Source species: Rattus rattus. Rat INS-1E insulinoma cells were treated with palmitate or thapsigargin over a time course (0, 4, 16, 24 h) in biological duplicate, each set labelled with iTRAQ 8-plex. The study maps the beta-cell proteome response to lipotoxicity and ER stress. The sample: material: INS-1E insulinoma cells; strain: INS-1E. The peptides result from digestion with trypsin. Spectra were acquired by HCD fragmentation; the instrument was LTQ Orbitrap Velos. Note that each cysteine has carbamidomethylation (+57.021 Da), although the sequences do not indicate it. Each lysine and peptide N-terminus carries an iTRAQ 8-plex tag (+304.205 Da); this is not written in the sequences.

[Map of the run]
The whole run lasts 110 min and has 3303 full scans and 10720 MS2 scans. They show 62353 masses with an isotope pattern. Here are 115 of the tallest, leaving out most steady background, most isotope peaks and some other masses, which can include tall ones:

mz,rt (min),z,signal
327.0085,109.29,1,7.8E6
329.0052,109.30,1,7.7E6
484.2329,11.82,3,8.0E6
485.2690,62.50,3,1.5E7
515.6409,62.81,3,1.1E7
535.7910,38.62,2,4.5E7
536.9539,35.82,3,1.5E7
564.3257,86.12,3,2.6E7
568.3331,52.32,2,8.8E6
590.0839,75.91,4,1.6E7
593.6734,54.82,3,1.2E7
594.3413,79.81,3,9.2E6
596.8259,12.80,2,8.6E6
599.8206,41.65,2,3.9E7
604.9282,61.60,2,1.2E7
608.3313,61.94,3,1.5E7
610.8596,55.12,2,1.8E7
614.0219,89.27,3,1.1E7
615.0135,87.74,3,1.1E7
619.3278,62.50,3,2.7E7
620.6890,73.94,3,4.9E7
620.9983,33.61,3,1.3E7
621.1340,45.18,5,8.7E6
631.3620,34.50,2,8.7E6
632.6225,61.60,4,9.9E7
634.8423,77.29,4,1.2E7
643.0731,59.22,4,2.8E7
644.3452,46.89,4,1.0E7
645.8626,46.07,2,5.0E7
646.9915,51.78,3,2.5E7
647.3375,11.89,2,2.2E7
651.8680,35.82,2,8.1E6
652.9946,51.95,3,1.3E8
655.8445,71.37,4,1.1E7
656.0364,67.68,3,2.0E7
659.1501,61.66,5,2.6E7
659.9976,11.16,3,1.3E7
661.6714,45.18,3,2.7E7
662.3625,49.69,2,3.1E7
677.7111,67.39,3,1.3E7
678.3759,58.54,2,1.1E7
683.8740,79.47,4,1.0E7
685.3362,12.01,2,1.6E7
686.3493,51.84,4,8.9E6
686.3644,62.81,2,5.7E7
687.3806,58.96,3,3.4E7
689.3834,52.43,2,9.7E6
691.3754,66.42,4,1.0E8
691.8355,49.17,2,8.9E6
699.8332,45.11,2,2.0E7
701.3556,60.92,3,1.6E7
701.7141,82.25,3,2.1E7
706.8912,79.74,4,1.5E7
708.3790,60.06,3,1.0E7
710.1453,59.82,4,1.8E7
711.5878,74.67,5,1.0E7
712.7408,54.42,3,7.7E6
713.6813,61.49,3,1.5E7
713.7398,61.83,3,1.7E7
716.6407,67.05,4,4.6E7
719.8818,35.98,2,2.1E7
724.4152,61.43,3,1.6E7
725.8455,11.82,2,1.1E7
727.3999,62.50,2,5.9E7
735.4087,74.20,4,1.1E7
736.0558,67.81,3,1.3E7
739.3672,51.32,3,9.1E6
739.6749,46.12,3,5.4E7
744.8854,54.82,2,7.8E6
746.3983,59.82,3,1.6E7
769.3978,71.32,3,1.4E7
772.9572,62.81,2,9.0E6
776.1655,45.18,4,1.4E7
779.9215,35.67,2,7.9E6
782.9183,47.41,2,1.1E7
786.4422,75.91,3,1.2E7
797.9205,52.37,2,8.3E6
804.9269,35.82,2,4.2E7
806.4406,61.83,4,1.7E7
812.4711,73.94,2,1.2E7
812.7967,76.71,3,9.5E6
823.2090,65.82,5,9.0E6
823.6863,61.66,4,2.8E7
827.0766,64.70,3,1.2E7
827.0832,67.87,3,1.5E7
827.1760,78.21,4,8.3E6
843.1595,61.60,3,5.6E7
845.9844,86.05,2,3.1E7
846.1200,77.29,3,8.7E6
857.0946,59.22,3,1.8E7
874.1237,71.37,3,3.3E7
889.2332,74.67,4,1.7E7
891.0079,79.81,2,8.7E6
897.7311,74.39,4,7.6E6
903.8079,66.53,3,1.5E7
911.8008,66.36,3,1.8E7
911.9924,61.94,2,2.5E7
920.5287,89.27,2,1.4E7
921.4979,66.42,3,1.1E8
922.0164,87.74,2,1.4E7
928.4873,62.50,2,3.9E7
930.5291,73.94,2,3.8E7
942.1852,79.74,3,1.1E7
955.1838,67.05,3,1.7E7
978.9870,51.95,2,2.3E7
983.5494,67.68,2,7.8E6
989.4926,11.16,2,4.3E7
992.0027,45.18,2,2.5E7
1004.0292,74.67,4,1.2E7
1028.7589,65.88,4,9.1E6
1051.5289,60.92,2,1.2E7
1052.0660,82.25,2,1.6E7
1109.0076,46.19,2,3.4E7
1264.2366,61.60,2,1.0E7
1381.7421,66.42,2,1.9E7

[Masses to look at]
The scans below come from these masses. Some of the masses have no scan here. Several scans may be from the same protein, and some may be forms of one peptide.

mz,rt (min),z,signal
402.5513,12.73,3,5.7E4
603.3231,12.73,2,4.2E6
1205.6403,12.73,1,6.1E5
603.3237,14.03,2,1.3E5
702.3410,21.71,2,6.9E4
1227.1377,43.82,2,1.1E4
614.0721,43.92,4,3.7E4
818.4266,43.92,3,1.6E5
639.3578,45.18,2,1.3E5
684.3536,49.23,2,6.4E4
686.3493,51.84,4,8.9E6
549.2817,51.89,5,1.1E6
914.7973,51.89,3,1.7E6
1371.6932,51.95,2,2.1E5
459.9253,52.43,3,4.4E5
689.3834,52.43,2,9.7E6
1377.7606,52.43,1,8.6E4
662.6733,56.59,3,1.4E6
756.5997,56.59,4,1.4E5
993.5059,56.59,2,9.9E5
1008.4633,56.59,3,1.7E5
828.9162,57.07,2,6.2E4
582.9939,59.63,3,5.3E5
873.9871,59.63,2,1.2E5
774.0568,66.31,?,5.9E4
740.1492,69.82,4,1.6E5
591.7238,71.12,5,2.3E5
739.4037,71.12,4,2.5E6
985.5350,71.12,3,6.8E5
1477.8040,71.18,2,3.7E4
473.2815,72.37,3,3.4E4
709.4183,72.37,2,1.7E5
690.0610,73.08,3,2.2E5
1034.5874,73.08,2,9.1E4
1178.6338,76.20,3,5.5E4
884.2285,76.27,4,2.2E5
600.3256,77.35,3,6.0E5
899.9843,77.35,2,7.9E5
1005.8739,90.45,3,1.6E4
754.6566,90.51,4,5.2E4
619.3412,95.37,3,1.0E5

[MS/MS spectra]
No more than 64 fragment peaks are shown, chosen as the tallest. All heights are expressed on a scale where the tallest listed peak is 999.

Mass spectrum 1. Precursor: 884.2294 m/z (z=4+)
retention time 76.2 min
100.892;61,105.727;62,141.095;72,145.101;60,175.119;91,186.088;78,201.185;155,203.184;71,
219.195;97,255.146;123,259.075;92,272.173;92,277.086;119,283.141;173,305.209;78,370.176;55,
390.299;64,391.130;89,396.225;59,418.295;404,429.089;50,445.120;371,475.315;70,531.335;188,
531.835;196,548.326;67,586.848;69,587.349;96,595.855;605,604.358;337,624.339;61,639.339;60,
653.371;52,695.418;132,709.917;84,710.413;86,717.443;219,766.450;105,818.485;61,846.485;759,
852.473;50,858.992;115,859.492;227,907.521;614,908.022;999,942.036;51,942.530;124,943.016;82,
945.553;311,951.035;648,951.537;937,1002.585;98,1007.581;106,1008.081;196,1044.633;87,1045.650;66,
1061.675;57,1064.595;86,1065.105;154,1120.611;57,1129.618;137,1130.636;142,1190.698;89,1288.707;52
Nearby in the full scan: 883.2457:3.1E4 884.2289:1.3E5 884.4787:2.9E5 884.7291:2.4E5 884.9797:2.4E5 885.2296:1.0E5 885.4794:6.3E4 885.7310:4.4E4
Interpreted peaks:
ion	m/z
y1	175.12
y2	272.17
y6	695.42
y9	1061.68
y9²⁺	531.34
y10	1190.70
y10²⁺	595.86
y11²⁺	653.37
y12²⁺	709.92
y13²⁺	766.45
y15²⁺	858.99
y16²⁺	907.52
y17²⁺	951.04
y18²⁺	1007.58
y19²⁺	1064.60
b1	418.30
b2	475.32
b3	604.36
b4	717.44
b5	846.49
b6	945.55
b7	1002.59
b8	1130.64
y2-NH3	255.15
y9-NH3	1044.63
y10-H2O²⁺	586.85
y10-NH3²⁺	587.35
y11-NH3	1288.71
y17-H2O²⁺	942.04
y17-NH3²⁺	942.53
y20-NH3²⁺	1120.61
a1	390.30
a5	818.49
internal GQ	186.09
internal M(ox)E-H2O	259.08
internal M(ox)E	277.09
internal PGQ	283.14
internal SPGQ	370.18
internal M(ox)EN	391.13
internal PGQI	396.23
internal PGQIID	624.34
cleaved tag	305.21
y9²⁺ 13C	531.84
y12²⁺ 13C	710.41
y15²⁺ 13C	859.49
y16²⁺ 13C	908.02
y17-NH3²⁺ 13C	943.02
y17²⁺ 13C	951.54
y18²⁺ 13C	1008.08
y9-NH3 13C	1045.65
y19²⁺ 13C	1065.11
Best hit: IGELEVGQM(ox)ENISPGQIIDEPIRPVNIPR
Confidence: confident, 99%

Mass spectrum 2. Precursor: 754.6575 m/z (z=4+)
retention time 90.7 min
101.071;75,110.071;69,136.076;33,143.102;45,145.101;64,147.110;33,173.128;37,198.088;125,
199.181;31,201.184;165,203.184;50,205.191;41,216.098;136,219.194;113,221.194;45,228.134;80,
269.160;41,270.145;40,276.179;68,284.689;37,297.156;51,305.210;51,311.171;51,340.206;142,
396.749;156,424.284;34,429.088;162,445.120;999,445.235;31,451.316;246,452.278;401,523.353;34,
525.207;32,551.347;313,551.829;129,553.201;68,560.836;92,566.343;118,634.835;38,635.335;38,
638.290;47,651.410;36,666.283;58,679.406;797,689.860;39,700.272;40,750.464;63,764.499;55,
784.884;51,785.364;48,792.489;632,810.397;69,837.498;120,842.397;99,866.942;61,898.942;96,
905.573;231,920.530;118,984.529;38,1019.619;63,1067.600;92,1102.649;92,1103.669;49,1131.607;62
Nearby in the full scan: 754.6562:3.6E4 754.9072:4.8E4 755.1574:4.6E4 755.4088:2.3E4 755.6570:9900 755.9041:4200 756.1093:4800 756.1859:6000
Interpreted peaks:
ion	m/z
y1	451.32
y2	566.34
y4	750.46
y5	837.50
y6	984.53
y7	1131.61
y8²⁺	634.84
y11²⁺	784.88
y12²⁺	842.40
y13²⁺	898.94
b1	452.28
b2	551.35
b3	679.41
b4	792.49
b5	905.57
b6	1019.62
y6-CH4SO	920.53
y7-CH4SO	1067.60
y9-H2O²⁺	689.86
y12-CH4SO²⁺	810.40
y13-CH4SO²⁺	866.94
b7-H2O	1102.65
a1	424.28
a2	523.35
a3	651.41
a4	764.50
internal NT-H2O	198.09
internal NT	216.10
internal VQ	228.13
imm. Q	101.07
imm. H	110.07
cleaved tag	305.21
y8²⁺ 13C	635.34
b7-H2O 13C	1103.67
Best hit: FVQLINTVLN(deam)GDQHFM(ox)SALDK
Confidence: fairly confident, 85%
Competing matches: something else (doubtful, 15%)

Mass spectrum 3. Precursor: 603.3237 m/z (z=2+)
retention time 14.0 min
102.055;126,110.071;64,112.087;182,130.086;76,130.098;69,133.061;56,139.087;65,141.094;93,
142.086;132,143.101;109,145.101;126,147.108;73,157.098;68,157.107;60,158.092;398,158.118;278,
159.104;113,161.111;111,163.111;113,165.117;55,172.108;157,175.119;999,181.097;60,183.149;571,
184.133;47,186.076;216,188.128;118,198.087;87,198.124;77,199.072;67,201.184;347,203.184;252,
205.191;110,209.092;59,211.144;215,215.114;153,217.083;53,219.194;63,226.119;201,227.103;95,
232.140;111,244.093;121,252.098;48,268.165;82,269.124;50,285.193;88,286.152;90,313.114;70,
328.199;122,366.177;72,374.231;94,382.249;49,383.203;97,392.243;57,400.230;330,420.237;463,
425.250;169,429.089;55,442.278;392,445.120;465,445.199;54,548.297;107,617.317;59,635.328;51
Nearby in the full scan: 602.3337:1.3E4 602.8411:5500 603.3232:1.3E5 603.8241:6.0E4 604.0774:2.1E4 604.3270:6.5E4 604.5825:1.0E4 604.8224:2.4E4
Interpreted peaks:
ion	m/z
y1	175.12
y2	232.14
y4	442.28
b1	420.24
b2	548.30
b3	635.33
y1-H2O	157.11
y1-NH3	158.09
y2-NH3	215.11
y3-NH3	328.20
y4-NH3	425.25
b3-H2O	617.32
a1	392.24
internal PLG	268.17
imm. E	102.06
imm. R-NH3	112.09
Best hit: DQSEPLGR
Confidence: confident, 99%

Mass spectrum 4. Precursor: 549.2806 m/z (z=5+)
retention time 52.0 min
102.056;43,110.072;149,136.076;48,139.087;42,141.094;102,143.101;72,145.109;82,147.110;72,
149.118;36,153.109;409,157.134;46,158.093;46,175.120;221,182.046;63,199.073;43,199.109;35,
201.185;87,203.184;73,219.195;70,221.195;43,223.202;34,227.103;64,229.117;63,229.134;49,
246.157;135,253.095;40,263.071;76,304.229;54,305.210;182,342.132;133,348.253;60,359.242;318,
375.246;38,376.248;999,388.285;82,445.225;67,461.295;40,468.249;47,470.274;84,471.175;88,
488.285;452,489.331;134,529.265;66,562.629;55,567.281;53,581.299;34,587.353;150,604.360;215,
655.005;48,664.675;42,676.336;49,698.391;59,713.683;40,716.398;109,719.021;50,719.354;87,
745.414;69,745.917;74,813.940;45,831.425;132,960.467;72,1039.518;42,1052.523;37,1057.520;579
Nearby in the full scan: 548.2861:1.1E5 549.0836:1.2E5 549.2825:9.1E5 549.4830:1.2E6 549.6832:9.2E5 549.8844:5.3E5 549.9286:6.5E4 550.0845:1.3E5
Interpreted peaks:
ion	m/z
y1	175.12
y2	246.16
y3	359.24
y4	488.29
y5	587.35
y6	716.40
y7	831.43
y8	960.47
y9	1057.52
y9²⁺	529.27
y10²⁺	745.41
y11²⁺	813.94
y12³⁺	581.30
y14³⁺	664.68
y15³⁺	713.68
b1	376.25
b2	489.33
b3	604.36
b9³⁺	562.63
b12³⁺	676.34
b13³⁺	719.35
y1-NH3	158.09
y2-NH3	229.13
y4-H2O	470.27
y6-H2O	698.39
y9-H2O	1039.52
b7-CH4SO	1052.52
a1	348.25
internal PE-CO	199.11
internal PE	227.10
internal LD	229.12
internal DH	253.10
internal DM(ox)	263.07
internal PED	342.13
internal PEDE	471.18
imm. E	102.06
imm. H	110.07
imm. Y	136.08
cleaved tag	305.21
y10²⁺ 13C	745.92
Best hit: ALDM(ox)SYDHKPEDEVELAR
Confidence: confident, 99%

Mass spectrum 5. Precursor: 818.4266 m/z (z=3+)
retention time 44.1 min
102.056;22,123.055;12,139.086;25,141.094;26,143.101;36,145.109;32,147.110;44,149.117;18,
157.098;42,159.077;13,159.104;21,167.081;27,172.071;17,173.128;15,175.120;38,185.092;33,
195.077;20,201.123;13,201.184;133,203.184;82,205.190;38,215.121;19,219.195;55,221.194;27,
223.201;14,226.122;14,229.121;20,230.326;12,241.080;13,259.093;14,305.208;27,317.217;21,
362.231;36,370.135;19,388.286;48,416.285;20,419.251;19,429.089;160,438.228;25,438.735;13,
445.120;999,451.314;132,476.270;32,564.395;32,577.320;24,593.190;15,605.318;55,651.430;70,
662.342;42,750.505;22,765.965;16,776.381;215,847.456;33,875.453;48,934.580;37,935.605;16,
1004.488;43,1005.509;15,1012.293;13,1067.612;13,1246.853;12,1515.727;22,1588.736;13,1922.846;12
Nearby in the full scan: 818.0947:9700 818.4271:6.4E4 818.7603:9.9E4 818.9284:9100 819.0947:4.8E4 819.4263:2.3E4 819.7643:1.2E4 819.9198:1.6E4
Interpreted peaks:
ion	m/z
y1	451.31
y2	564.40
y3	651.43
y4	750.51
y6	934.58
b1	362.23
b2	419.25
b3	476.27
b4	605.32
b5	662.34
b6	776.38
b7	875.45
b8	1004.49
y3-H2O²⁺	317.22
a4	577.32
a7	847.46
imm. E	102.06
cleaved tag	305.21
Best hit: GGGEGNVEETGNNPSVSLK
Confidence: confident, 99%

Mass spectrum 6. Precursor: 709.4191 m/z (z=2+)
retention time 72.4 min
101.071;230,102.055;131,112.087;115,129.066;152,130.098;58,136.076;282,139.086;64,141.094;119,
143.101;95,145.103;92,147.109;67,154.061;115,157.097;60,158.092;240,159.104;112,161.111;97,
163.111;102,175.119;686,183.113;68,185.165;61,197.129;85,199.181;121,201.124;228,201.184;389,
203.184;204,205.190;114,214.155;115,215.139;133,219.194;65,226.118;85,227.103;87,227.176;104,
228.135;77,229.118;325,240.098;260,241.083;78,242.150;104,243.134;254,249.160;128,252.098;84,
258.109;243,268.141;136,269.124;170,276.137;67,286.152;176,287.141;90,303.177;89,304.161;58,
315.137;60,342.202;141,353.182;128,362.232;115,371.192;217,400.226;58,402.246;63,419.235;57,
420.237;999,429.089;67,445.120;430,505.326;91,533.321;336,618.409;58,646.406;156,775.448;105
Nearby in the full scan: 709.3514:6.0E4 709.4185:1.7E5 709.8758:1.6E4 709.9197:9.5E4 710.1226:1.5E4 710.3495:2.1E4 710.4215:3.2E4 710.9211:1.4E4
Interpreted peaks:
ion	m/z
y1	175.12
y2	303.18
y3	402.25
b1	420.24
b2	533.32
b3	646.41
b4	775.45
y1-NH3	158.09
y2-NH3	286.15
a2	505.33
a3	618.41
internal LEQ-H2O	353.18
internal LEQ	371.19
imm. Q	101.07
imm. E	102.06
imm. R-NH3	112.09
Best hit: DLLEQLVQR
Confidence: confident, 99%

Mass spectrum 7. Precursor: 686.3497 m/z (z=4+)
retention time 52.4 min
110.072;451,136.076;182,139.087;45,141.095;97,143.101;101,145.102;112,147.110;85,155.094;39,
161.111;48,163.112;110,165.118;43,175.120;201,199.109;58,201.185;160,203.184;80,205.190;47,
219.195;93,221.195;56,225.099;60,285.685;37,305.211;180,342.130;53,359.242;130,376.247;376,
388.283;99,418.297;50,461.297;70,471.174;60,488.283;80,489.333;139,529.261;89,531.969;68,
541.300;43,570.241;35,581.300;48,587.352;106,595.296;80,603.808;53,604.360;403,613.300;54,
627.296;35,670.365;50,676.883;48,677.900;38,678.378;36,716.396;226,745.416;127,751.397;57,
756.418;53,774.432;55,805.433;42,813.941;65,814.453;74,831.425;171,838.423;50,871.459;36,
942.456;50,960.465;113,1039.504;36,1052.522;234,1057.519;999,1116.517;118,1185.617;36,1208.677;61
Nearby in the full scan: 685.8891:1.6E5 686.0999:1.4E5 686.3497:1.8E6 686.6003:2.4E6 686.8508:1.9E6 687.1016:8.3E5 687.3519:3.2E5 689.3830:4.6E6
Same neutral mass as scan 4, in a different charge state and at about the same time. The peaks in common include that scan's y6, y7, y8, y9, y9²⁺, y10²⁺, y11²⁺ and y12³⁺.
Interpreted peaks:
ion	m/z
y1	175.12
y3	359.24
y4	488.28
y5	587.35
y6	716.40
y7	831.43
y8	960.47
y9	1057.52
y9²⁺	529.26
y10²⁺	745.42
y11²⁺	813.94
y12²⁺	871.46
y12³⁺	581.30
b1	376.25
b2	489.33
b3	604.36
b4	751.40
b5	838.42
b7	1116.52
b8²⁺	627.30
y8-H2O	942.46
y9-H2O	1039.50
y11-NH3²⁺	805.43
b5-CH4SO	774.43
b7-CH4SO	1052.52
internal PED	342.13
internal PEDE	471.17
internal PEDEV	570.24
imm. H	110.07
imm. Y	136.08
cleaved tag	305.21
y11²⁺ 13C	814.45
Best hit: ALDM(ox)SYDHKPEDEVELAR
Confidence: confident, 99%

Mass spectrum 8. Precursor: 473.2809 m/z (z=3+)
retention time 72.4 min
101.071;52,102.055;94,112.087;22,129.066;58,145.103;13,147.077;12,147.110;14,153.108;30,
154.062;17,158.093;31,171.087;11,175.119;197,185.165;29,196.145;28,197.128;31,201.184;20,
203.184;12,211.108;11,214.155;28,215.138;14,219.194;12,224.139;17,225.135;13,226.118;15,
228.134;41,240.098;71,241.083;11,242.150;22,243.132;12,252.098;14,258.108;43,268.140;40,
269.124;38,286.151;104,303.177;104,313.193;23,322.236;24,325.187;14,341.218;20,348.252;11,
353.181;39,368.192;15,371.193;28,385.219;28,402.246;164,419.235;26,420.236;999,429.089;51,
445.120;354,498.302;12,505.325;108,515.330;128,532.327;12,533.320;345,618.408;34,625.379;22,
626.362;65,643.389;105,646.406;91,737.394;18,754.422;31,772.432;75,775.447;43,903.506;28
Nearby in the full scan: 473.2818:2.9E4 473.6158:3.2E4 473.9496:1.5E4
Same neutral mass as scan 6, in a different charge state and at about the same time. The peaks in common include that scan's b1, b2, b3, b4, y1, y2 and y3.
Interpreted peaks:
ion	m/z
y1	175.12
y2	303.18
y3	402.25
y4	515.33
y5	643.39
y6	772.43
b1	420.24
b2	533.32
b3	646.41
b4	775.45
b5	903.51
y1-NH3	158.09
y2-NH3	286.15
y3-NH3	385.22
y4-NH3	498.30
y5-NH3	626.36
y6-H2O	754.42
a2	505.33
a3	618.41
internal QL-CO	214.16
internal LE-CO	215.14
internal VQ	228.13
internal EQ-H2O	240.10
internal QL	242.15
internal LE	243.13
internal EQ	258.11
internal QLV	341.22
internal LEQ-H2O	353.18
internal LEQ	371.19
imm. Q	101.07
imm. E	102.06
imm. R-NH3	112.09
Best hit: DLLEQLVQR
Confidence: confident, 99%

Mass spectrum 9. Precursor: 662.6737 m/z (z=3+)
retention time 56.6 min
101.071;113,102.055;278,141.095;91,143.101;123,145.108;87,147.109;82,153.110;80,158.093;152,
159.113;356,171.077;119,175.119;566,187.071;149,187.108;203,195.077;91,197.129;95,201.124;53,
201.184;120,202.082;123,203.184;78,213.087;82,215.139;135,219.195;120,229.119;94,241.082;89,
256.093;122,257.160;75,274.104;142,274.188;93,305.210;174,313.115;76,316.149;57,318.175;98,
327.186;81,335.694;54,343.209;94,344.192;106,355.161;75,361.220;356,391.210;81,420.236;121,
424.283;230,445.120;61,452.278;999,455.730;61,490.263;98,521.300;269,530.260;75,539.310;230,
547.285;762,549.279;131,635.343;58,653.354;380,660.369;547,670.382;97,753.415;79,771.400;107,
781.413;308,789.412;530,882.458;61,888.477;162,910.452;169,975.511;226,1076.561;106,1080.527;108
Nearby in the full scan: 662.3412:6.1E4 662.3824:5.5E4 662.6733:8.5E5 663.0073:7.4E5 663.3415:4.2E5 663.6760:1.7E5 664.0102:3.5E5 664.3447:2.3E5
Interpreted peaks:
ion	m/z
y1	175.12
y2	274.19
y3	361.22
y4	490.26
y5	547.29
y6	660.37
y7	789.41
y8	888.48
y9	975.51
y10	1076.56
b1	452.28
b2	539.31
b3	653.35
b4	781.41
b5	910.45
y1-NH3	158.09
y2-NH3	257.16
y3-H2O	343.21
y3-NH3	344.19
y5-NH3	530.26
y7-H2O	771.40
b2-H2O	521.30
b3-H2O	635.34
b7-H2O	1080.53
a1	424.28
a4	753.42
a5	882.46
internal SV-CO	159.11
internal GE	187.07
internal SV	187.11
internal VE-CO	201.12
internal SN	202.08
internal VE	229.12
internal GES-H2O	256.09
internal GES	274.10
internal SVE	316.15
imm. Q	101.07
imm. E	102.06
cleaved tag	305.21
Best hit: FSNQETSVEIGESVR
Confidence: confident, 99%

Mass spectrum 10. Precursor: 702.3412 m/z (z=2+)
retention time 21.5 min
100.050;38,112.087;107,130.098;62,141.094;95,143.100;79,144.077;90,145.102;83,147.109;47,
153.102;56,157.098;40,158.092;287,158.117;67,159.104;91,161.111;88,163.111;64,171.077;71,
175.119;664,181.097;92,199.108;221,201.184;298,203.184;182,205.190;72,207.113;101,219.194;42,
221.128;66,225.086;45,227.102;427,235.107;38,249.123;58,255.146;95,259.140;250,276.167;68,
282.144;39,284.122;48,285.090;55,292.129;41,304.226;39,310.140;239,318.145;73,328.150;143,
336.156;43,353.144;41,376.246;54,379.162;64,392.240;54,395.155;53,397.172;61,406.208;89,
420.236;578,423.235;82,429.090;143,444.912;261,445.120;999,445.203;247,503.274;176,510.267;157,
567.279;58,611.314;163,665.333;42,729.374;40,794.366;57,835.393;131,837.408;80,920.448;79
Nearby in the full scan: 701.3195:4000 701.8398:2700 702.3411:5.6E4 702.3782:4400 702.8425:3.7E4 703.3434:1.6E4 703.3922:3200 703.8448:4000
Interpreted peaks:
ion	m/z
y1	175.12
y2	276.17
y3	423.24
y4	510.27
y5	611.31
y7	837.41
b1	420.24
b2	567.28
y1-NH3	158.09
y2-NH3	259.14
y3-NH3	406.21
y8-CH4SO	920.45
b2-CH4SO	503.27
b4-CH4SO	729.37
a1	392.24
internal PET-H2O	310.14
internal TSF-H2O	318.15
internal PET	328.15
internal TSF	336.16
imm. R-NH3	112.09
Best hit: DM(ox)PETSFTR
Confidence: confident, 99%

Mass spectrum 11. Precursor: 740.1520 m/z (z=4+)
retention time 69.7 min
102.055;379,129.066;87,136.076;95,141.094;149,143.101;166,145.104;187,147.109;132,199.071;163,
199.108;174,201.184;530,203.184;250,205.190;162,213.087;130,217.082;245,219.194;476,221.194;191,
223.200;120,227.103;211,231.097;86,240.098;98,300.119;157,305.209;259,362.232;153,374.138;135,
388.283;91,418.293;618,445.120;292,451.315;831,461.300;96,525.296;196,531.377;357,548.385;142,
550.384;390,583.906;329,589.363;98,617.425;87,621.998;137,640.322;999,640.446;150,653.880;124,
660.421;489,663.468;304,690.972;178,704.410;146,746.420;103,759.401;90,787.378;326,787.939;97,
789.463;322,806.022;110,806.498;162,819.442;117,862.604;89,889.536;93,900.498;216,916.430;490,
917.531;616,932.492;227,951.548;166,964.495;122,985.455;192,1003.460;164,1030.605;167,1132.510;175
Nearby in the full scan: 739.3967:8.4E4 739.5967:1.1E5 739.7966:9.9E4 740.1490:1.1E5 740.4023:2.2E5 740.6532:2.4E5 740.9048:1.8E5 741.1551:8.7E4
Interpreted peaks:
ion	m/z
y1	451.32
y6	951.55
y8²⁺	589.36
y9²⁺	653.88
y10²⁺	704.41
y14²⁺	964.50
b1	418.29
b2	531.38
b3	660.42
b4	789.46
b5	917.53
b6	1030.61
y14-CH4SO²⁺	932.49
b5-NH3	900.50
a5	889.54
internal PEM(ox)	374.14
imm. E	102.06
cleaved tag	305.21
Best hit: LLEEQLPEM(ox)M(ox)TELLASARDK
Confidence: confident, 99%

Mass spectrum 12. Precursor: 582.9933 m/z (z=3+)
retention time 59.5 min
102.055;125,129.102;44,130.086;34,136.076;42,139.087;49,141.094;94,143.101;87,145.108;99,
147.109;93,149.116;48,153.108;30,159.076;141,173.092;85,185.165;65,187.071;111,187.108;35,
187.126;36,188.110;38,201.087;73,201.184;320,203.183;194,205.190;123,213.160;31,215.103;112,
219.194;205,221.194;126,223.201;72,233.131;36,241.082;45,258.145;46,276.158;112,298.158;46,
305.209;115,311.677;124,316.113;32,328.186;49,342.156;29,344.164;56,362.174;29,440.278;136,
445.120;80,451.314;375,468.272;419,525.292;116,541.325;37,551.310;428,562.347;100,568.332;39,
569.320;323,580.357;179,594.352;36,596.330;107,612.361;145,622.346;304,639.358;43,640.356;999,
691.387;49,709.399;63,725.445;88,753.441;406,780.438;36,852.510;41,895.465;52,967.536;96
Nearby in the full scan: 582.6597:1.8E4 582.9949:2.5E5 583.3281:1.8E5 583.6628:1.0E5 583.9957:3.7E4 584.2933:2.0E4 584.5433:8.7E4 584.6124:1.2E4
Interpreted peaks:
ion	m/z
y1	451.31
y2	580.36
y3	709.40
y4	780.44
y5	895.47
b1	468.27
b2	569.32
b3	640.36
b4	753.44
b5	852.51
b6	967.54
y2-H2O	562.35
y3-H2O	691.39
b2-H2O	551.31
b3-H2O	622.35
a1	440.28
a2	541.33
a3	612.36
a4	725.45
internal DA-CO	159.08
internal TA	173.09
internal LV-CO	185.17
internal DA	187.07
internal VD-CO	187.11
internal AE	201.09
internal LV	213.16
internal VD	215.10
internal DAE	316.11
internal LVD	328.19
imm. E	102.06
imm. Y	136.08
cleaved tag	305.21
Best hit: YTALVDAEEK
Confidence: confident, 99%

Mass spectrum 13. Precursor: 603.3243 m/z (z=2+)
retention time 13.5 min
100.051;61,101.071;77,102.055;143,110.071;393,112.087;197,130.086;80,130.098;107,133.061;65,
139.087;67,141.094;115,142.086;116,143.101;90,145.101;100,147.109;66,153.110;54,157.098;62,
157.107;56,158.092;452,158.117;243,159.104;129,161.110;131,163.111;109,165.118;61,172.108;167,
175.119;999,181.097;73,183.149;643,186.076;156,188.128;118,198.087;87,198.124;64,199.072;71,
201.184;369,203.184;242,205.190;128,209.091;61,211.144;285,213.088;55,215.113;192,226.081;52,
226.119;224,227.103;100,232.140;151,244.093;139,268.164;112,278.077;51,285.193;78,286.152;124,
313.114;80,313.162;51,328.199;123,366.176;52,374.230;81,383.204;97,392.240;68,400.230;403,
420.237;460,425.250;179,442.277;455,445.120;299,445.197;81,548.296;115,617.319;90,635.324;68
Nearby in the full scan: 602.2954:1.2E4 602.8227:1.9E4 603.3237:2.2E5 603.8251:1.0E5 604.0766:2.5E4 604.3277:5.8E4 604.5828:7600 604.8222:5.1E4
Same precursor as scan 3. The peaks in common include that scan's b1, b2, b3, y1, y2 and y4.
Interpreted peaks:
ion	m/z
y1	175.12
y2	232.14
y4	442.28
b1	420.24
b2	548.30
b3	635.32
y1-H2O	157.11
y1-NH3	158.09
y2-NH3	215.11
y3-NH3	328.20
y4-NH3	425.25
b3-H2O	617.32
a1	392.24
internal PLG	268.16
imm. Q	101.07
imm. E	102.06
imm. R-NH3	112.09
Best hit: DQSEPLGR
Confidence: confident, 99%

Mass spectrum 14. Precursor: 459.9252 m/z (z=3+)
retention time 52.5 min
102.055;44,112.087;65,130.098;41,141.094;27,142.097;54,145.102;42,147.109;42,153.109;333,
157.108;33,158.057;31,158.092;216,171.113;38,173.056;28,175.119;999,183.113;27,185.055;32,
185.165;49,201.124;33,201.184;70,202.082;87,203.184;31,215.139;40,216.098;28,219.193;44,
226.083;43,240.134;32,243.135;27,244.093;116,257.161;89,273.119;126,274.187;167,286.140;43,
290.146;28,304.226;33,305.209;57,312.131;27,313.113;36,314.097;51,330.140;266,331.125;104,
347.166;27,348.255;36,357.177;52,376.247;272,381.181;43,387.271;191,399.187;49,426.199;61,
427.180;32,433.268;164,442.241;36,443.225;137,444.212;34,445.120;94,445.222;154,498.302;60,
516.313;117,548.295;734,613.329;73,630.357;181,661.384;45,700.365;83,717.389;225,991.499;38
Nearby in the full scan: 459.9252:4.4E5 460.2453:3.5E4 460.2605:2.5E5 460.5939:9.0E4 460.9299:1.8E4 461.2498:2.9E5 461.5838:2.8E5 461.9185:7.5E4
Interpreted peaks:
ion	m/z
y1	175.12
y2	274.19
y3	387.27
y4	516.31
y5	630.36
y6	717.39
b1	376.25
b2	433.27
b3	548.30
b4	661.38
b7	991.50
y1-H2O	157.11
y1-NH3	158.09
y2-NH3	257.16
y4-H2O	498.30
y5-NH3	613.33
y6-NH3	700.37
a1	348.26
internal GD	173.06
internal LS-H2O	183.11
internal LS	201.12
internal SN	202.08
internal EL-CO	215.14
internal NE-CO	216.10
internal NE-H2O	226.08
internal EL	243.14
internal NE	244.09
internal GDL	286.14
internal SNE-H2O	313.11
internal SNE	331.13
internal NEL	357.18
internal LSNE	444.21
imm. E	102.06
imm. R-NH3	112.09
cleaved tag	305.21
Best hit: AGDLSNELVR
Confidence: confident, 99%

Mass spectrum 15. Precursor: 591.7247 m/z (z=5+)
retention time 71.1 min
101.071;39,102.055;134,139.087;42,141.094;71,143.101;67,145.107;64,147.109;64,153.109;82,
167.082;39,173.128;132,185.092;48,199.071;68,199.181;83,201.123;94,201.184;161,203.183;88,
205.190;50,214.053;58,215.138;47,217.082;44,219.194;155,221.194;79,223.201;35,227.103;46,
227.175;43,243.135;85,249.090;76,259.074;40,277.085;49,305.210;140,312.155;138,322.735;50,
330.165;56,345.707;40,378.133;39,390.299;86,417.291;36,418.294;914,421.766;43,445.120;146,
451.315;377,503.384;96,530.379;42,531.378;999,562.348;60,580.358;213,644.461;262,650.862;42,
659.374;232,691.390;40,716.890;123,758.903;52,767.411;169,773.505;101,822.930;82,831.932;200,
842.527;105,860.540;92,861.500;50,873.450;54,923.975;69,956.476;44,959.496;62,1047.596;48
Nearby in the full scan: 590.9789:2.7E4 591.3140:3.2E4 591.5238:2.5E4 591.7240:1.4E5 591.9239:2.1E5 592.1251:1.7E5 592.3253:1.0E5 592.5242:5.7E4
Interpreted peaks:
ion	m/z
y1	451.32
y2	580.36
y6	1047.60
y8²⁺	659.37
y9²⁺	716.89
y10²⁺	767.41
y11²⁺	831.93
b1	418.29
b2	531.38
b3	644.46
b4	773.51
b5	860.54
y2-H2O	562.35
y3-NH3	691.39
y3-H2O²⁺	345.71
y8-NH3²⁺	650.86
y10-NH3²⁺	758.90
y11-H2O²⁺	822.93
b5-H2O	842.53
a1	390.30
a2	503.38
internal SL-CO	173.13
internal ES-H2O	199.07
internal LI-CO	199.18
internal SL	201.12
internal IE-CO	215.14
internal ES	217.08
internal PE	227.10
internal LI	227.18
internal IE	243.14
internal TM(ox)	249.09
internal M(ox)E-H2O	259.07
internal M(ox)E	277.09
internal IES-H2O	312.16
internal IES	330.17
internal TM(ox)E	378.13
imm. Q	101.07
imm. E	102.06
cleaved tag	305.21
Best hit: LLIESLATM(ox)ETDNRPELQEK
Confidence: confident, 99%

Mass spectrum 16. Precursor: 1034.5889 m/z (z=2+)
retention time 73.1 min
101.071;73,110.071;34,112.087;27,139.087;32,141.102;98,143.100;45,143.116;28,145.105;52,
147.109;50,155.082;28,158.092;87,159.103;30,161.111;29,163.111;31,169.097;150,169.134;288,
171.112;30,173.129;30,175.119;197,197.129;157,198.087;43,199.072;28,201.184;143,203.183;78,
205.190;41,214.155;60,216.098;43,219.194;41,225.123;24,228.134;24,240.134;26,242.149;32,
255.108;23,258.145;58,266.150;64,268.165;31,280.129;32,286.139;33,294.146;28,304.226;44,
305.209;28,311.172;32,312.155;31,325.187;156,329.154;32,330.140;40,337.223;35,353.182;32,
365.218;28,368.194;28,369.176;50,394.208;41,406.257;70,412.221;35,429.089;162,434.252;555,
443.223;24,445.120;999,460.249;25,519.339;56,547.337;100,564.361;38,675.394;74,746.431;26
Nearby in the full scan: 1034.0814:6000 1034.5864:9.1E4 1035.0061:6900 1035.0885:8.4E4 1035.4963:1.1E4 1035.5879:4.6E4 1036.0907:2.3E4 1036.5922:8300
Interpreted peaks:
ion	m/z
y1	175.12
y4	460.25
b1	434.25
b2	547.34
b3	675.39
b4	746.43
y1-NH3	158.09
y3-H2O	329.15
y3-NH3	330.14
y4-NH3	443.22
a1	406.26
a2	519.34
internal APA	240.13
internal SLG	258.15
internal PAP	266.15
internal APV	268.17
internal LGD	286.14
internal PVQ	325.19
internal PAPV	365.22
internal QAPA	368.19
internal PVQS	412.22
imm. Q	101.07
imm. R-NH3	112.09
cleaved tag	305.21
Best hit: ELQAPAPVQSLGLLGDR
Confidence: fairly confident, 90%

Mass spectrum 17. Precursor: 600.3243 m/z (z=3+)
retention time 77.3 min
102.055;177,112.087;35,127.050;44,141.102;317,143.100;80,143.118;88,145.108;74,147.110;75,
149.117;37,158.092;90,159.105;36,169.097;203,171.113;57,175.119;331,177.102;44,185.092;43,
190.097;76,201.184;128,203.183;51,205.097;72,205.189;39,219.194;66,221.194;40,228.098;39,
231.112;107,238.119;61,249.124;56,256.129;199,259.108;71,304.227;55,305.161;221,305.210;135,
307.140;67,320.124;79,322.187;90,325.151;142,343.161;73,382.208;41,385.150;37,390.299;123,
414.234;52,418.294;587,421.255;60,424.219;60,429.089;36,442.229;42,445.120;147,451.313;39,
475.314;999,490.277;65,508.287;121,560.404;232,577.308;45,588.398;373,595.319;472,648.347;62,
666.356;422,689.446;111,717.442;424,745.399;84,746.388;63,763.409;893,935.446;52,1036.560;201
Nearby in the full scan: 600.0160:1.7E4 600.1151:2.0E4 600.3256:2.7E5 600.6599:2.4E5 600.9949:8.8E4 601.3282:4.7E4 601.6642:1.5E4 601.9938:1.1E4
Interpreted peaks:
ion	m/z
y1	175.12
y2	322.19
y3	421.26
y4	508.29
y5	595.32
y6	666.36
y7	763.41
y7²⁺	382.21
y12³⁺	442.23
b1	418.29
b2	475.31
b3	588.40
b4	717.44
b7	1036.56
y1-NH3	158.09
y2-NH3	305.16
y4-H2O	490.28
y5-H2O	577.31
y6-H2O	648.35
y7-H2O	745.40
y7-NH3	746.39
a1	390.30
a3	560.40
a4	689.45
internal PA-CO	141.10
internal GL-CO	143.12
internal PA	169.10
internal GL	171.11
internal FG-CO	177.10
internal FG	205.10
internal PAS-H2O	238.12
internal PAS	256.13
internal FGD	320.12
internal PASS	343.16
imm. E	102.06
imm. R-NH3	112.09
cleaved tag	305.21
Best hit: LGLEFGDPASSVFR
Confidence: confident, 99%

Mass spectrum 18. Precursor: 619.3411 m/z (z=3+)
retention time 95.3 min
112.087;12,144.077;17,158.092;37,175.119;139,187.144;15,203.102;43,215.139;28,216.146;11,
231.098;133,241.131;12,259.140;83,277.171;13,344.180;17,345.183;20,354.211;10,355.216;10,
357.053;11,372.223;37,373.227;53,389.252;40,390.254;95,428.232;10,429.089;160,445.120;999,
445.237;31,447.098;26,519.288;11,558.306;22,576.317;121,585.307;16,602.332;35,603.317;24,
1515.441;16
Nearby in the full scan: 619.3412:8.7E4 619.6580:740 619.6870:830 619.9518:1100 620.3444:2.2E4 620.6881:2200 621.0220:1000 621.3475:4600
Interpreted peaks: none made
Best hit: no peptide assigned

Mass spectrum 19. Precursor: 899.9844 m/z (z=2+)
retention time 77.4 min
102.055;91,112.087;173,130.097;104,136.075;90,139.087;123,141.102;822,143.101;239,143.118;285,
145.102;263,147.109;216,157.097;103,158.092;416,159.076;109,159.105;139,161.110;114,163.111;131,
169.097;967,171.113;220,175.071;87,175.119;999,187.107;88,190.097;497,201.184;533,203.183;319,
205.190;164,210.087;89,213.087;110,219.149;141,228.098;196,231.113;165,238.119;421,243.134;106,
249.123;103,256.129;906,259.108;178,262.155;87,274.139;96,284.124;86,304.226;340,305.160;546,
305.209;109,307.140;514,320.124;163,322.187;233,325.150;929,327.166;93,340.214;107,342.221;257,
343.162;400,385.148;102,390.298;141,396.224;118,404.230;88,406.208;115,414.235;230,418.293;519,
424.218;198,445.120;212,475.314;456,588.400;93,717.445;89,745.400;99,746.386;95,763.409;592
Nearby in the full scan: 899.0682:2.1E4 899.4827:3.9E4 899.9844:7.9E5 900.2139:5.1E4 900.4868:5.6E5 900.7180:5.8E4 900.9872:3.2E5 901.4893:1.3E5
Same neutral mass as scan 17, at another charge and at about the same time. Shared peaks include scan 17's b1, b2, b3, b4, y1, y2 and y7.
Interpreted peaks:
ion	m/z
y1	175.12
y2	322.19
y7	763.41
b1	418.29
b2	475.31
b3	588.40
b4	717.45
y1-NH3	158.09
y2-NH3	305.16
y3-NH3	404.23
y7-H2O	745.40
y7-NH3	746.39
a1	390.30
internal PAS-H2O	238.12
internal PAS	256.13
internal SSV	274.14
internal DPA	284.12
internal FGD	320.12
internal PASS	343.16
imm. E	102.06
imm. R-NH3	112.09
cleaved tag	305.21
Best hit: LGLEFGDPASSVFR
Confidence: confident, 99%

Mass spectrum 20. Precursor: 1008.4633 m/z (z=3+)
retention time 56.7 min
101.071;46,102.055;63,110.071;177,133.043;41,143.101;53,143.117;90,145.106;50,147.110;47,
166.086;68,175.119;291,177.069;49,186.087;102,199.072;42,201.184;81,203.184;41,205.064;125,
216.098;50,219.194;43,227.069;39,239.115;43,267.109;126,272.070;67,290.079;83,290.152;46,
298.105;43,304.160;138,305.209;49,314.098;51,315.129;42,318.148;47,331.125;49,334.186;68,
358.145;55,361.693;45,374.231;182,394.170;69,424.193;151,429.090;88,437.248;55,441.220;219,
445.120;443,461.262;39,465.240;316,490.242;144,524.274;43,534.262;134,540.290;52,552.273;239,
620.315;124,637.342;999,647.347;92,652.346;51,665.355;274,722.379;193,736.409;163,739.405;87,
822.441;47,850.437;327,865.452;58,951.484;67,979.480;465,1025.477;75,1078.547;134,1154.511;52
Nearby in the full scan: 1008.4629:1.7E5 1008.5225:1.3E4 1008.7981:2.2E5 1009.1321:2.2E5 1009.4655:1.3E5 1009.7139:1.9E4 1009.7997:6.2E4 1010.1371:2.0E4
Interpreted peaks:
ion	m/z
y1	175.12
y2	304.16
y3	441.22
y4	540.29
y5	637.34
y6	736.41
y7	865.45
y8	1025.48
y9	1154.51
b1	465.24
b2	552.27
b3	665.36
b4	722.38
b5	850.44
b6	979.48
b7	1078.55
y3-NH3	424.19
y5-NH3	620.32
b2-H2O	534.26
b3-H2O	647.35
a1	437.25
a2	524.27
a5	822.44
a6	951.48
internal M(ox)G-CO	177.07
internal GQ	186.09
internal M(ox)G	205.06
internal SQ	216.10
internal HE-CO	239.12
internal HE	267.11
internal EC-H2O	272.07
internal EC	290.08
internal GQE	315.13
internal M(ox)GI	318.15
internal SQD	331.13
internal PVH	334.19
imm. Q	101.07
imm. E	102.06
imm. H	110.07
imm. C(cam)	133.04
cleaved tag	305.21
Best hit: CSLGQEVM(ox)GIGSSQDECEVPVHER
Confidence: confident, 99%

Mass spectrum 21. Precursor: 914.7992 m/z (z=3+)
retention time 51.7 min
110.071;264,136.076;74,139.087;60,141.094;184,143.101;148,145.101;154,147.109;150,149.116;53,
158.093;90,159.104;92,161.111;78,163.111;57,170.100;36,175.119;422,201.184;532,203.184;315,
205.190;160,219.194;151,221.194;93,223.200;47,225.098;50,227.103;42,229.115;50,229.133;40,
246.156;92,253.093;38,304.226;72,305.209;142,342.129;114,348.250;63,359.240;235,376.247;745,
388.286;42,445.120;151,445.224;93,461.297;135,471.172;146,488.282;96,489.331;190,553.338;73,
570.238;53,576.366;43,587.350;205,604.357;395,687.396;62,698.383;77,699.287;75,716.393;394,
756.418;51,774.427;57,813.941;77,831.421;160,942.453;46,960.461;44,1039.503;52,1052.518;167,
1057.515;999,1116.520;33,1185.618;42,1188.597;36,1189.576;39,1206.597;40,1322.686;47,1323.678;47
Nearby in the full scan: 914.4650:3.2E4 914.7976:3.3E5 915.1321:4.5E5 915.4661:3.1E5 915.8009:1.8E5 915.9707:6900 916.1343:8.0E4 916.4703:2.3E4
Same neutral mass as scan 7, at another charge. Recurring here: that scan's y3, y4, y5, y6, y7, y8, y9 and y11²⁺.
Interpreted peaks:
ion	m/z
y1	175.12
y2	246.16
y3	359.24
y4	488.28
y5	587.35
y6	716.39
y7	831.42
y8	960.46
y9	1057.52
y11²⁺	813.94
b1	376.25
b2	489.33
b3	604.36
b7	1116.52
y1-NH3	158.09
y6-H2O	698.38
y8-H2O	942.45
y9-H2O	1039.50
b4-CH4SO	687.40
b5-CH4SO	774.43
b7-CH4SO	1052.52
b8-CH4SO	1189.58
a1	348.25
a3	576.37
internal DH-CO	225.10
internal PE	227.10
internal LD	229.12
internal DH	253.09
internal PED	342.13
internal PEDE	471.17
internal PEDEV	570.24
internal PEDEVE	699.29
imm. H	110.07
imm. Y	136.08
cleaved tag	305.21
Best hit: ALDM(ox)SYDHKPEDEVELAR
Confidence: confident, 99%

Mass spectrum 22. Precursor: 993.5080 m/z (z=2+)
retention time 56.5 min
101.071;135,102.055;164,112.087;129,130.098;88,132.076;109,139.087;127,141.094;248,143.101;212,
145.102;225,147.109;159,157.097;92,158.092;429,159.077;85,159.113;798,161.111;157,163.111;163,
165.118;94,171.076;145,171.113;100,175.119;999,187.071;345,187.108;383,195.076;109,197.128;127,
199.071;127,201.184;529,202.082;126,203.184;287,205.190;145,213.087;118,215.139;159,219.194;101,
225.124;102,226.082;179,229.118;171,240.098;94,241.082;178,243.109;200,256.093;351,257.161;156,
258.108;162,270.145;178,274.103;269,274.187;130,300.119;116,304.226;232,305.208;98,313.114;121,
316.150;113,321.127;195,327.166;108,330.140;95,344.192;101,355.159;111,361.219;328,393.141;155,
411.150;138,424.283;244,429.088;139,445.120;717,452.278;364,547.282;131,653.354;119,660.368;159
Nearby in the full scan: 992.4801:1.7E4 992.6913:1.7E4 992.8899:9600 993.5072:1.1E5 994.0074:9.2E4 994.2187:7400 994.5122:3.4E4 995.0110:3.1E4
The same neutral mass as scan 9, in a different charge state and at about the same time. The peaks in common include that scan's b1, b3, y1, y2, y3, y5 and y6.
Interpreted peaks:
ion	m/z
y1	175.12
y2	274.19
y3	361.22
y5	547.28
y6	660.37
b1	452.28
b3	653.35
y1-NH3	158.09
y2-NH3	257.16
y3-NH3	344.19
a1	424.28
internal GES-H2O	256.09
internal GES	274.10
internal SVE	316.15
internal SNQ	330.14
imm. Q	101.07
imm. E	102.06
imm. R-NH3	112.09
cleaved tag	305.21
Best hit: FSNQETSVEIGESVR
Confidence: confident, 99%

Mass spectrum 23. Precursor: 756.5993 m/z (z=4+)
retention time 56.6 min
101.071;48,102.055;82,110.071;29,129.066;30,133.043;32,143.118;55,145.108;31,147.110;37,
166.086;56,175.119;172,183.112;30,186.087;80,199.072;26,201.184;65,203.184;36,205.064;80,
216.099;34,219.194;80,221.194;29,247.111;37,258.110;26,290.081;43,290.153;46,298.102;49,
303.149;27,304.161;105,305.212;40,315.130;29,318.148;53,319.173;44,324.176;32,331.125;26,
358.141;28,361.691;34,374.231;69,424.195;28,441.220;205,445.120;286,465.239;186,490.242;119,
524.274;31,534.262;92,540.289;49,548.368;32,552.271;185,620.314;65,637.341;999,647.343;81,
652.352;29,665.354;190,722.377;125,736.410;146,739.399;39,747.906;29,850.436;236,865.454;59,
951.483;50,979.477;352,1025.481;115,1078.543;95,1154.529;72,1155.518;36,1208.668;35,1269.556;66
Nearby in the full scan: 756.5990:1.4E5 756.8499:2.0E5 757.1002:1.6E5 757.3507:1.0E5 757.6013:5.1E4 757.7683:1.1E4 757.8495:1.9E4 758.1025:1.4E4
The same neutral mass as scan 20, at another charge and at about the same time. Shared peaks include scan 20's y2, y3, y4, y5, y6, y7, y8 and y9.
Interpreted peaks:
ion	m/z
y1	175.12
y2	304.16
y3	441.22
y4	540.29
y5	637.34
y5²⁺	319.17
y6	736.41
y7	865.45
y8	1025.48
y9	1154.53
y10	1269.56
b1	465.24
b2	552.27
b3	665.35
b4	722.38
b5	850.44
b6	979.48
b7	1078.54
y3-NH3	424.20
y5-NH3	620.31
b2-H2O	534.26
b3-H2O	647.34
a2	524.27
a6	951.48
internal GQ	186.09
internal M(ox)G	205.06
internal SQ	216.10
internal VM(ox)	247.11
internal QE	258.11
internal EC	290.08
internal GQE	315.13
internal M(ox)GI	318.15
internal SQD	331.13
imm. Q	101.07
imm. E	102.06
imm. H	110.07
imm. C(cam)	133.04
cleaved tag	305.21
y9 13C	1155.52
Best hit: CSLGQEVM(ox)GIGSSQDECEVPVHER
Confidence: confident, 99%

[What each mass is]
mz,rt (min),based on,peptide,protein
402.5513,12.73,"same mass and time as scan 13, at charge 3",DQSEPLGR,Pde12
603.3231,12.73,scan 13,DQSEPLGR,Pde12
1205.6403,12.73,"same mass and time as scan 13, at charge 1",DQSEPLGR,Pde12
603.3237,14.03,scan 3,DQSEPLGR,Pde12
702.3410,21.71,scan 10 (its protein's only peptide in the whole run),DM(ox)PETSFTR,Afdn (rests on one peptide)
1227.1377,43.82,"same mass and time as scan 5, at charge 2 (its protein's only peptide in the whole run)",GGGEGNVEETGNNPSVSLK,Atrx (rests on one peptide)
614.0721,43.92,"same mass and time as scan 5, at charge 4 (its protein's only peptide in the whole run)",GGGEGNVEETGNNPSVSLK,Atrx (rests on one peptide)
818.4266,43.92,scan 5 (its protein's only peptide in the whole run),GGGEGNVEETGNNPSVSLK,Atrx (rests on one peptide)
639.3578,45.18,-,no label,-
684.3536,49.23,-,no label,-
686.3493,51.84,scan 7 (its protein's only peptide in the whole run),ALDM(ox)SYDHKPEDEVELAR,Ppm1g (rests on one peptide)
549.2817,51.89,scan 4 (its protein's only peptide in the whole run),ALDM(ox)SYDHKPEDEVELAR,Ppm1g (rests on one peptide)
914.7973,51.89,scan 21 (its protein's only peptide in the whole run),ALDM(ox)SYDHKPEDEVELAR,Ppm1g (rests on one peptide)
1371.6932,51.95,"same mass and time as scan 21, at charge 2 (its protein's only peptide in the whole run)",ALDM(ox)SYDHKPEDEVELAR,Ppm1g (rests on one peptide)
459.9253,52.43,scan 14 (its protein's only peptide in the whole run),AGDLSNELVR,Tns3 (rests on one peptide)
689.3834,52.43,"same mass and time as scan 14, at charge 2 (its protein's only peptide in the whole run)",AGDLSNELVR,Tns3 (rests on one peptide)
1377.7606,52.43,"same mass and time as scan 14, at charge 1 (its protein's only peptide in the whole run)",AGDLSNELVR,Tns3 (rests on one peptide)
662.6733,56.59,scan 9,FSNQETSVEIGESVR,Prps2
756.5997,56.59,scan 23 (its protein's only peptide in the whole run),CSLGQEVM(ox)GIGSSQDECEVPVHER,Tnks1bp1 (rests on one peptide)
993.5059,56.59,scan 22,FSNQETSVEIGESVR,Prps2
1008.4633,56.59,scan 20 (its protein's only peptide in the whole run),CSLGQEVM(ox)GIGSSQDECEVPVHER,Tnks1bp1 (rests on one peptide)
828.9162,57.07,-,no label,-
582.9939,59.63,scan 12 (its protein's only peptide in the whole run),YTALVDAEEK,Atp5pd (rests on one peptide)
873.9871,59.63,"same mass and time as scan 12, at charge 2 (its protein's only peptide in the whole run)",YTALVDAEEK,Atp5pd (rests on one peptide)
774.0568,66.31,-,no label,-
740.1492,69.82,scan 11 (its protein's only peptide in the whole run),LLEEQLPEM(ox)M(ox)TELLASARDK,Ctif (rests on one peptide)
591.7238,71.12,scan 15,LLIESLATM(ox)ETDNRPELQEK,Ecpas
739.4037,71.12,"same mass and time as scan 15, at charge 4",LLIESLATM(ox)ETDNRPELQEK,Ecpas
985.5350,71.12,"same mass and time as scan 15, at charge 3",LLIESLATM(ox)ETDNRPELQEK,Ecpas
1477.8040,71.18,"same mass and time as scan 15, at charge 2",LLIESLATM(ox)ETDNRPELQEK,Ecpas
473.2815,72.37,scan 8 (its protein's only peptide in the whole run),DLLEQLVQR,Atg16l2 (rests on one peptide)
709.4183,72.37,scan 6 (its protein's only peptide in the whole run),DLLEQLVQR,Atg16l2 (rests on one peptide)
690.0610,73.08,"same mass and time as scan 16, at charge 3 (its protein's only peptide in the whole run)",ELQAPAPVQSLGLLGDR,Cdc42bpg (rests on one peptide)
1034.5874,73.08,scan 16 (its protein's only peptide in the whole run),ELQAPAPVQSLGLLGDR,Cdc42bpg (rests on one peptide)
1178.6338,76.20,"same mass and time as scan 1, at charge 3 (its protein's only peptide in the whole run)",IGELEVGQM(ox)ENISPGQIIDEPIRPVNIPR,Myo5a (rests on one peptide)
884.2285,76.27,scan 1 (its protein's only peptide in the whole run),IGELEVGQM(ox)ENISPGQIIDEPIRPVNIPR,Myo5a (rests on one peptide)
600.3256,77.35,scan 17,LGLEFGDPASSVFR,Pde12
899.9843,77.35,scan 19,LGLEFGDPASSVFR,Pde12
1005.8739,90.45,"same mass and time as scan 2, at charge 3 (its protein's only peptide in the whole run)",FVQLINTVLN(deam)GDQHFM(ox)SALDK,Cul2 (rests on one peptide)
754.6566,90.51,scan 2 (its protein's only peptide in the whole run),FVQLINTVLN(deam)GDQHFM(ox)SALDK,Cul2 (rests on one peptide)
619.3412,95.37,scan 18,no label,-

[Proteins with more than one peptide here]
- Scans 3, 13, 17 and 19: 2 peptides of 2',5'-phosphodiesterase 12 (Pde12, Q6AXQ5, Rattus norvegicus). These scans cover residues 65-72 and 182-195 of its 608 residues.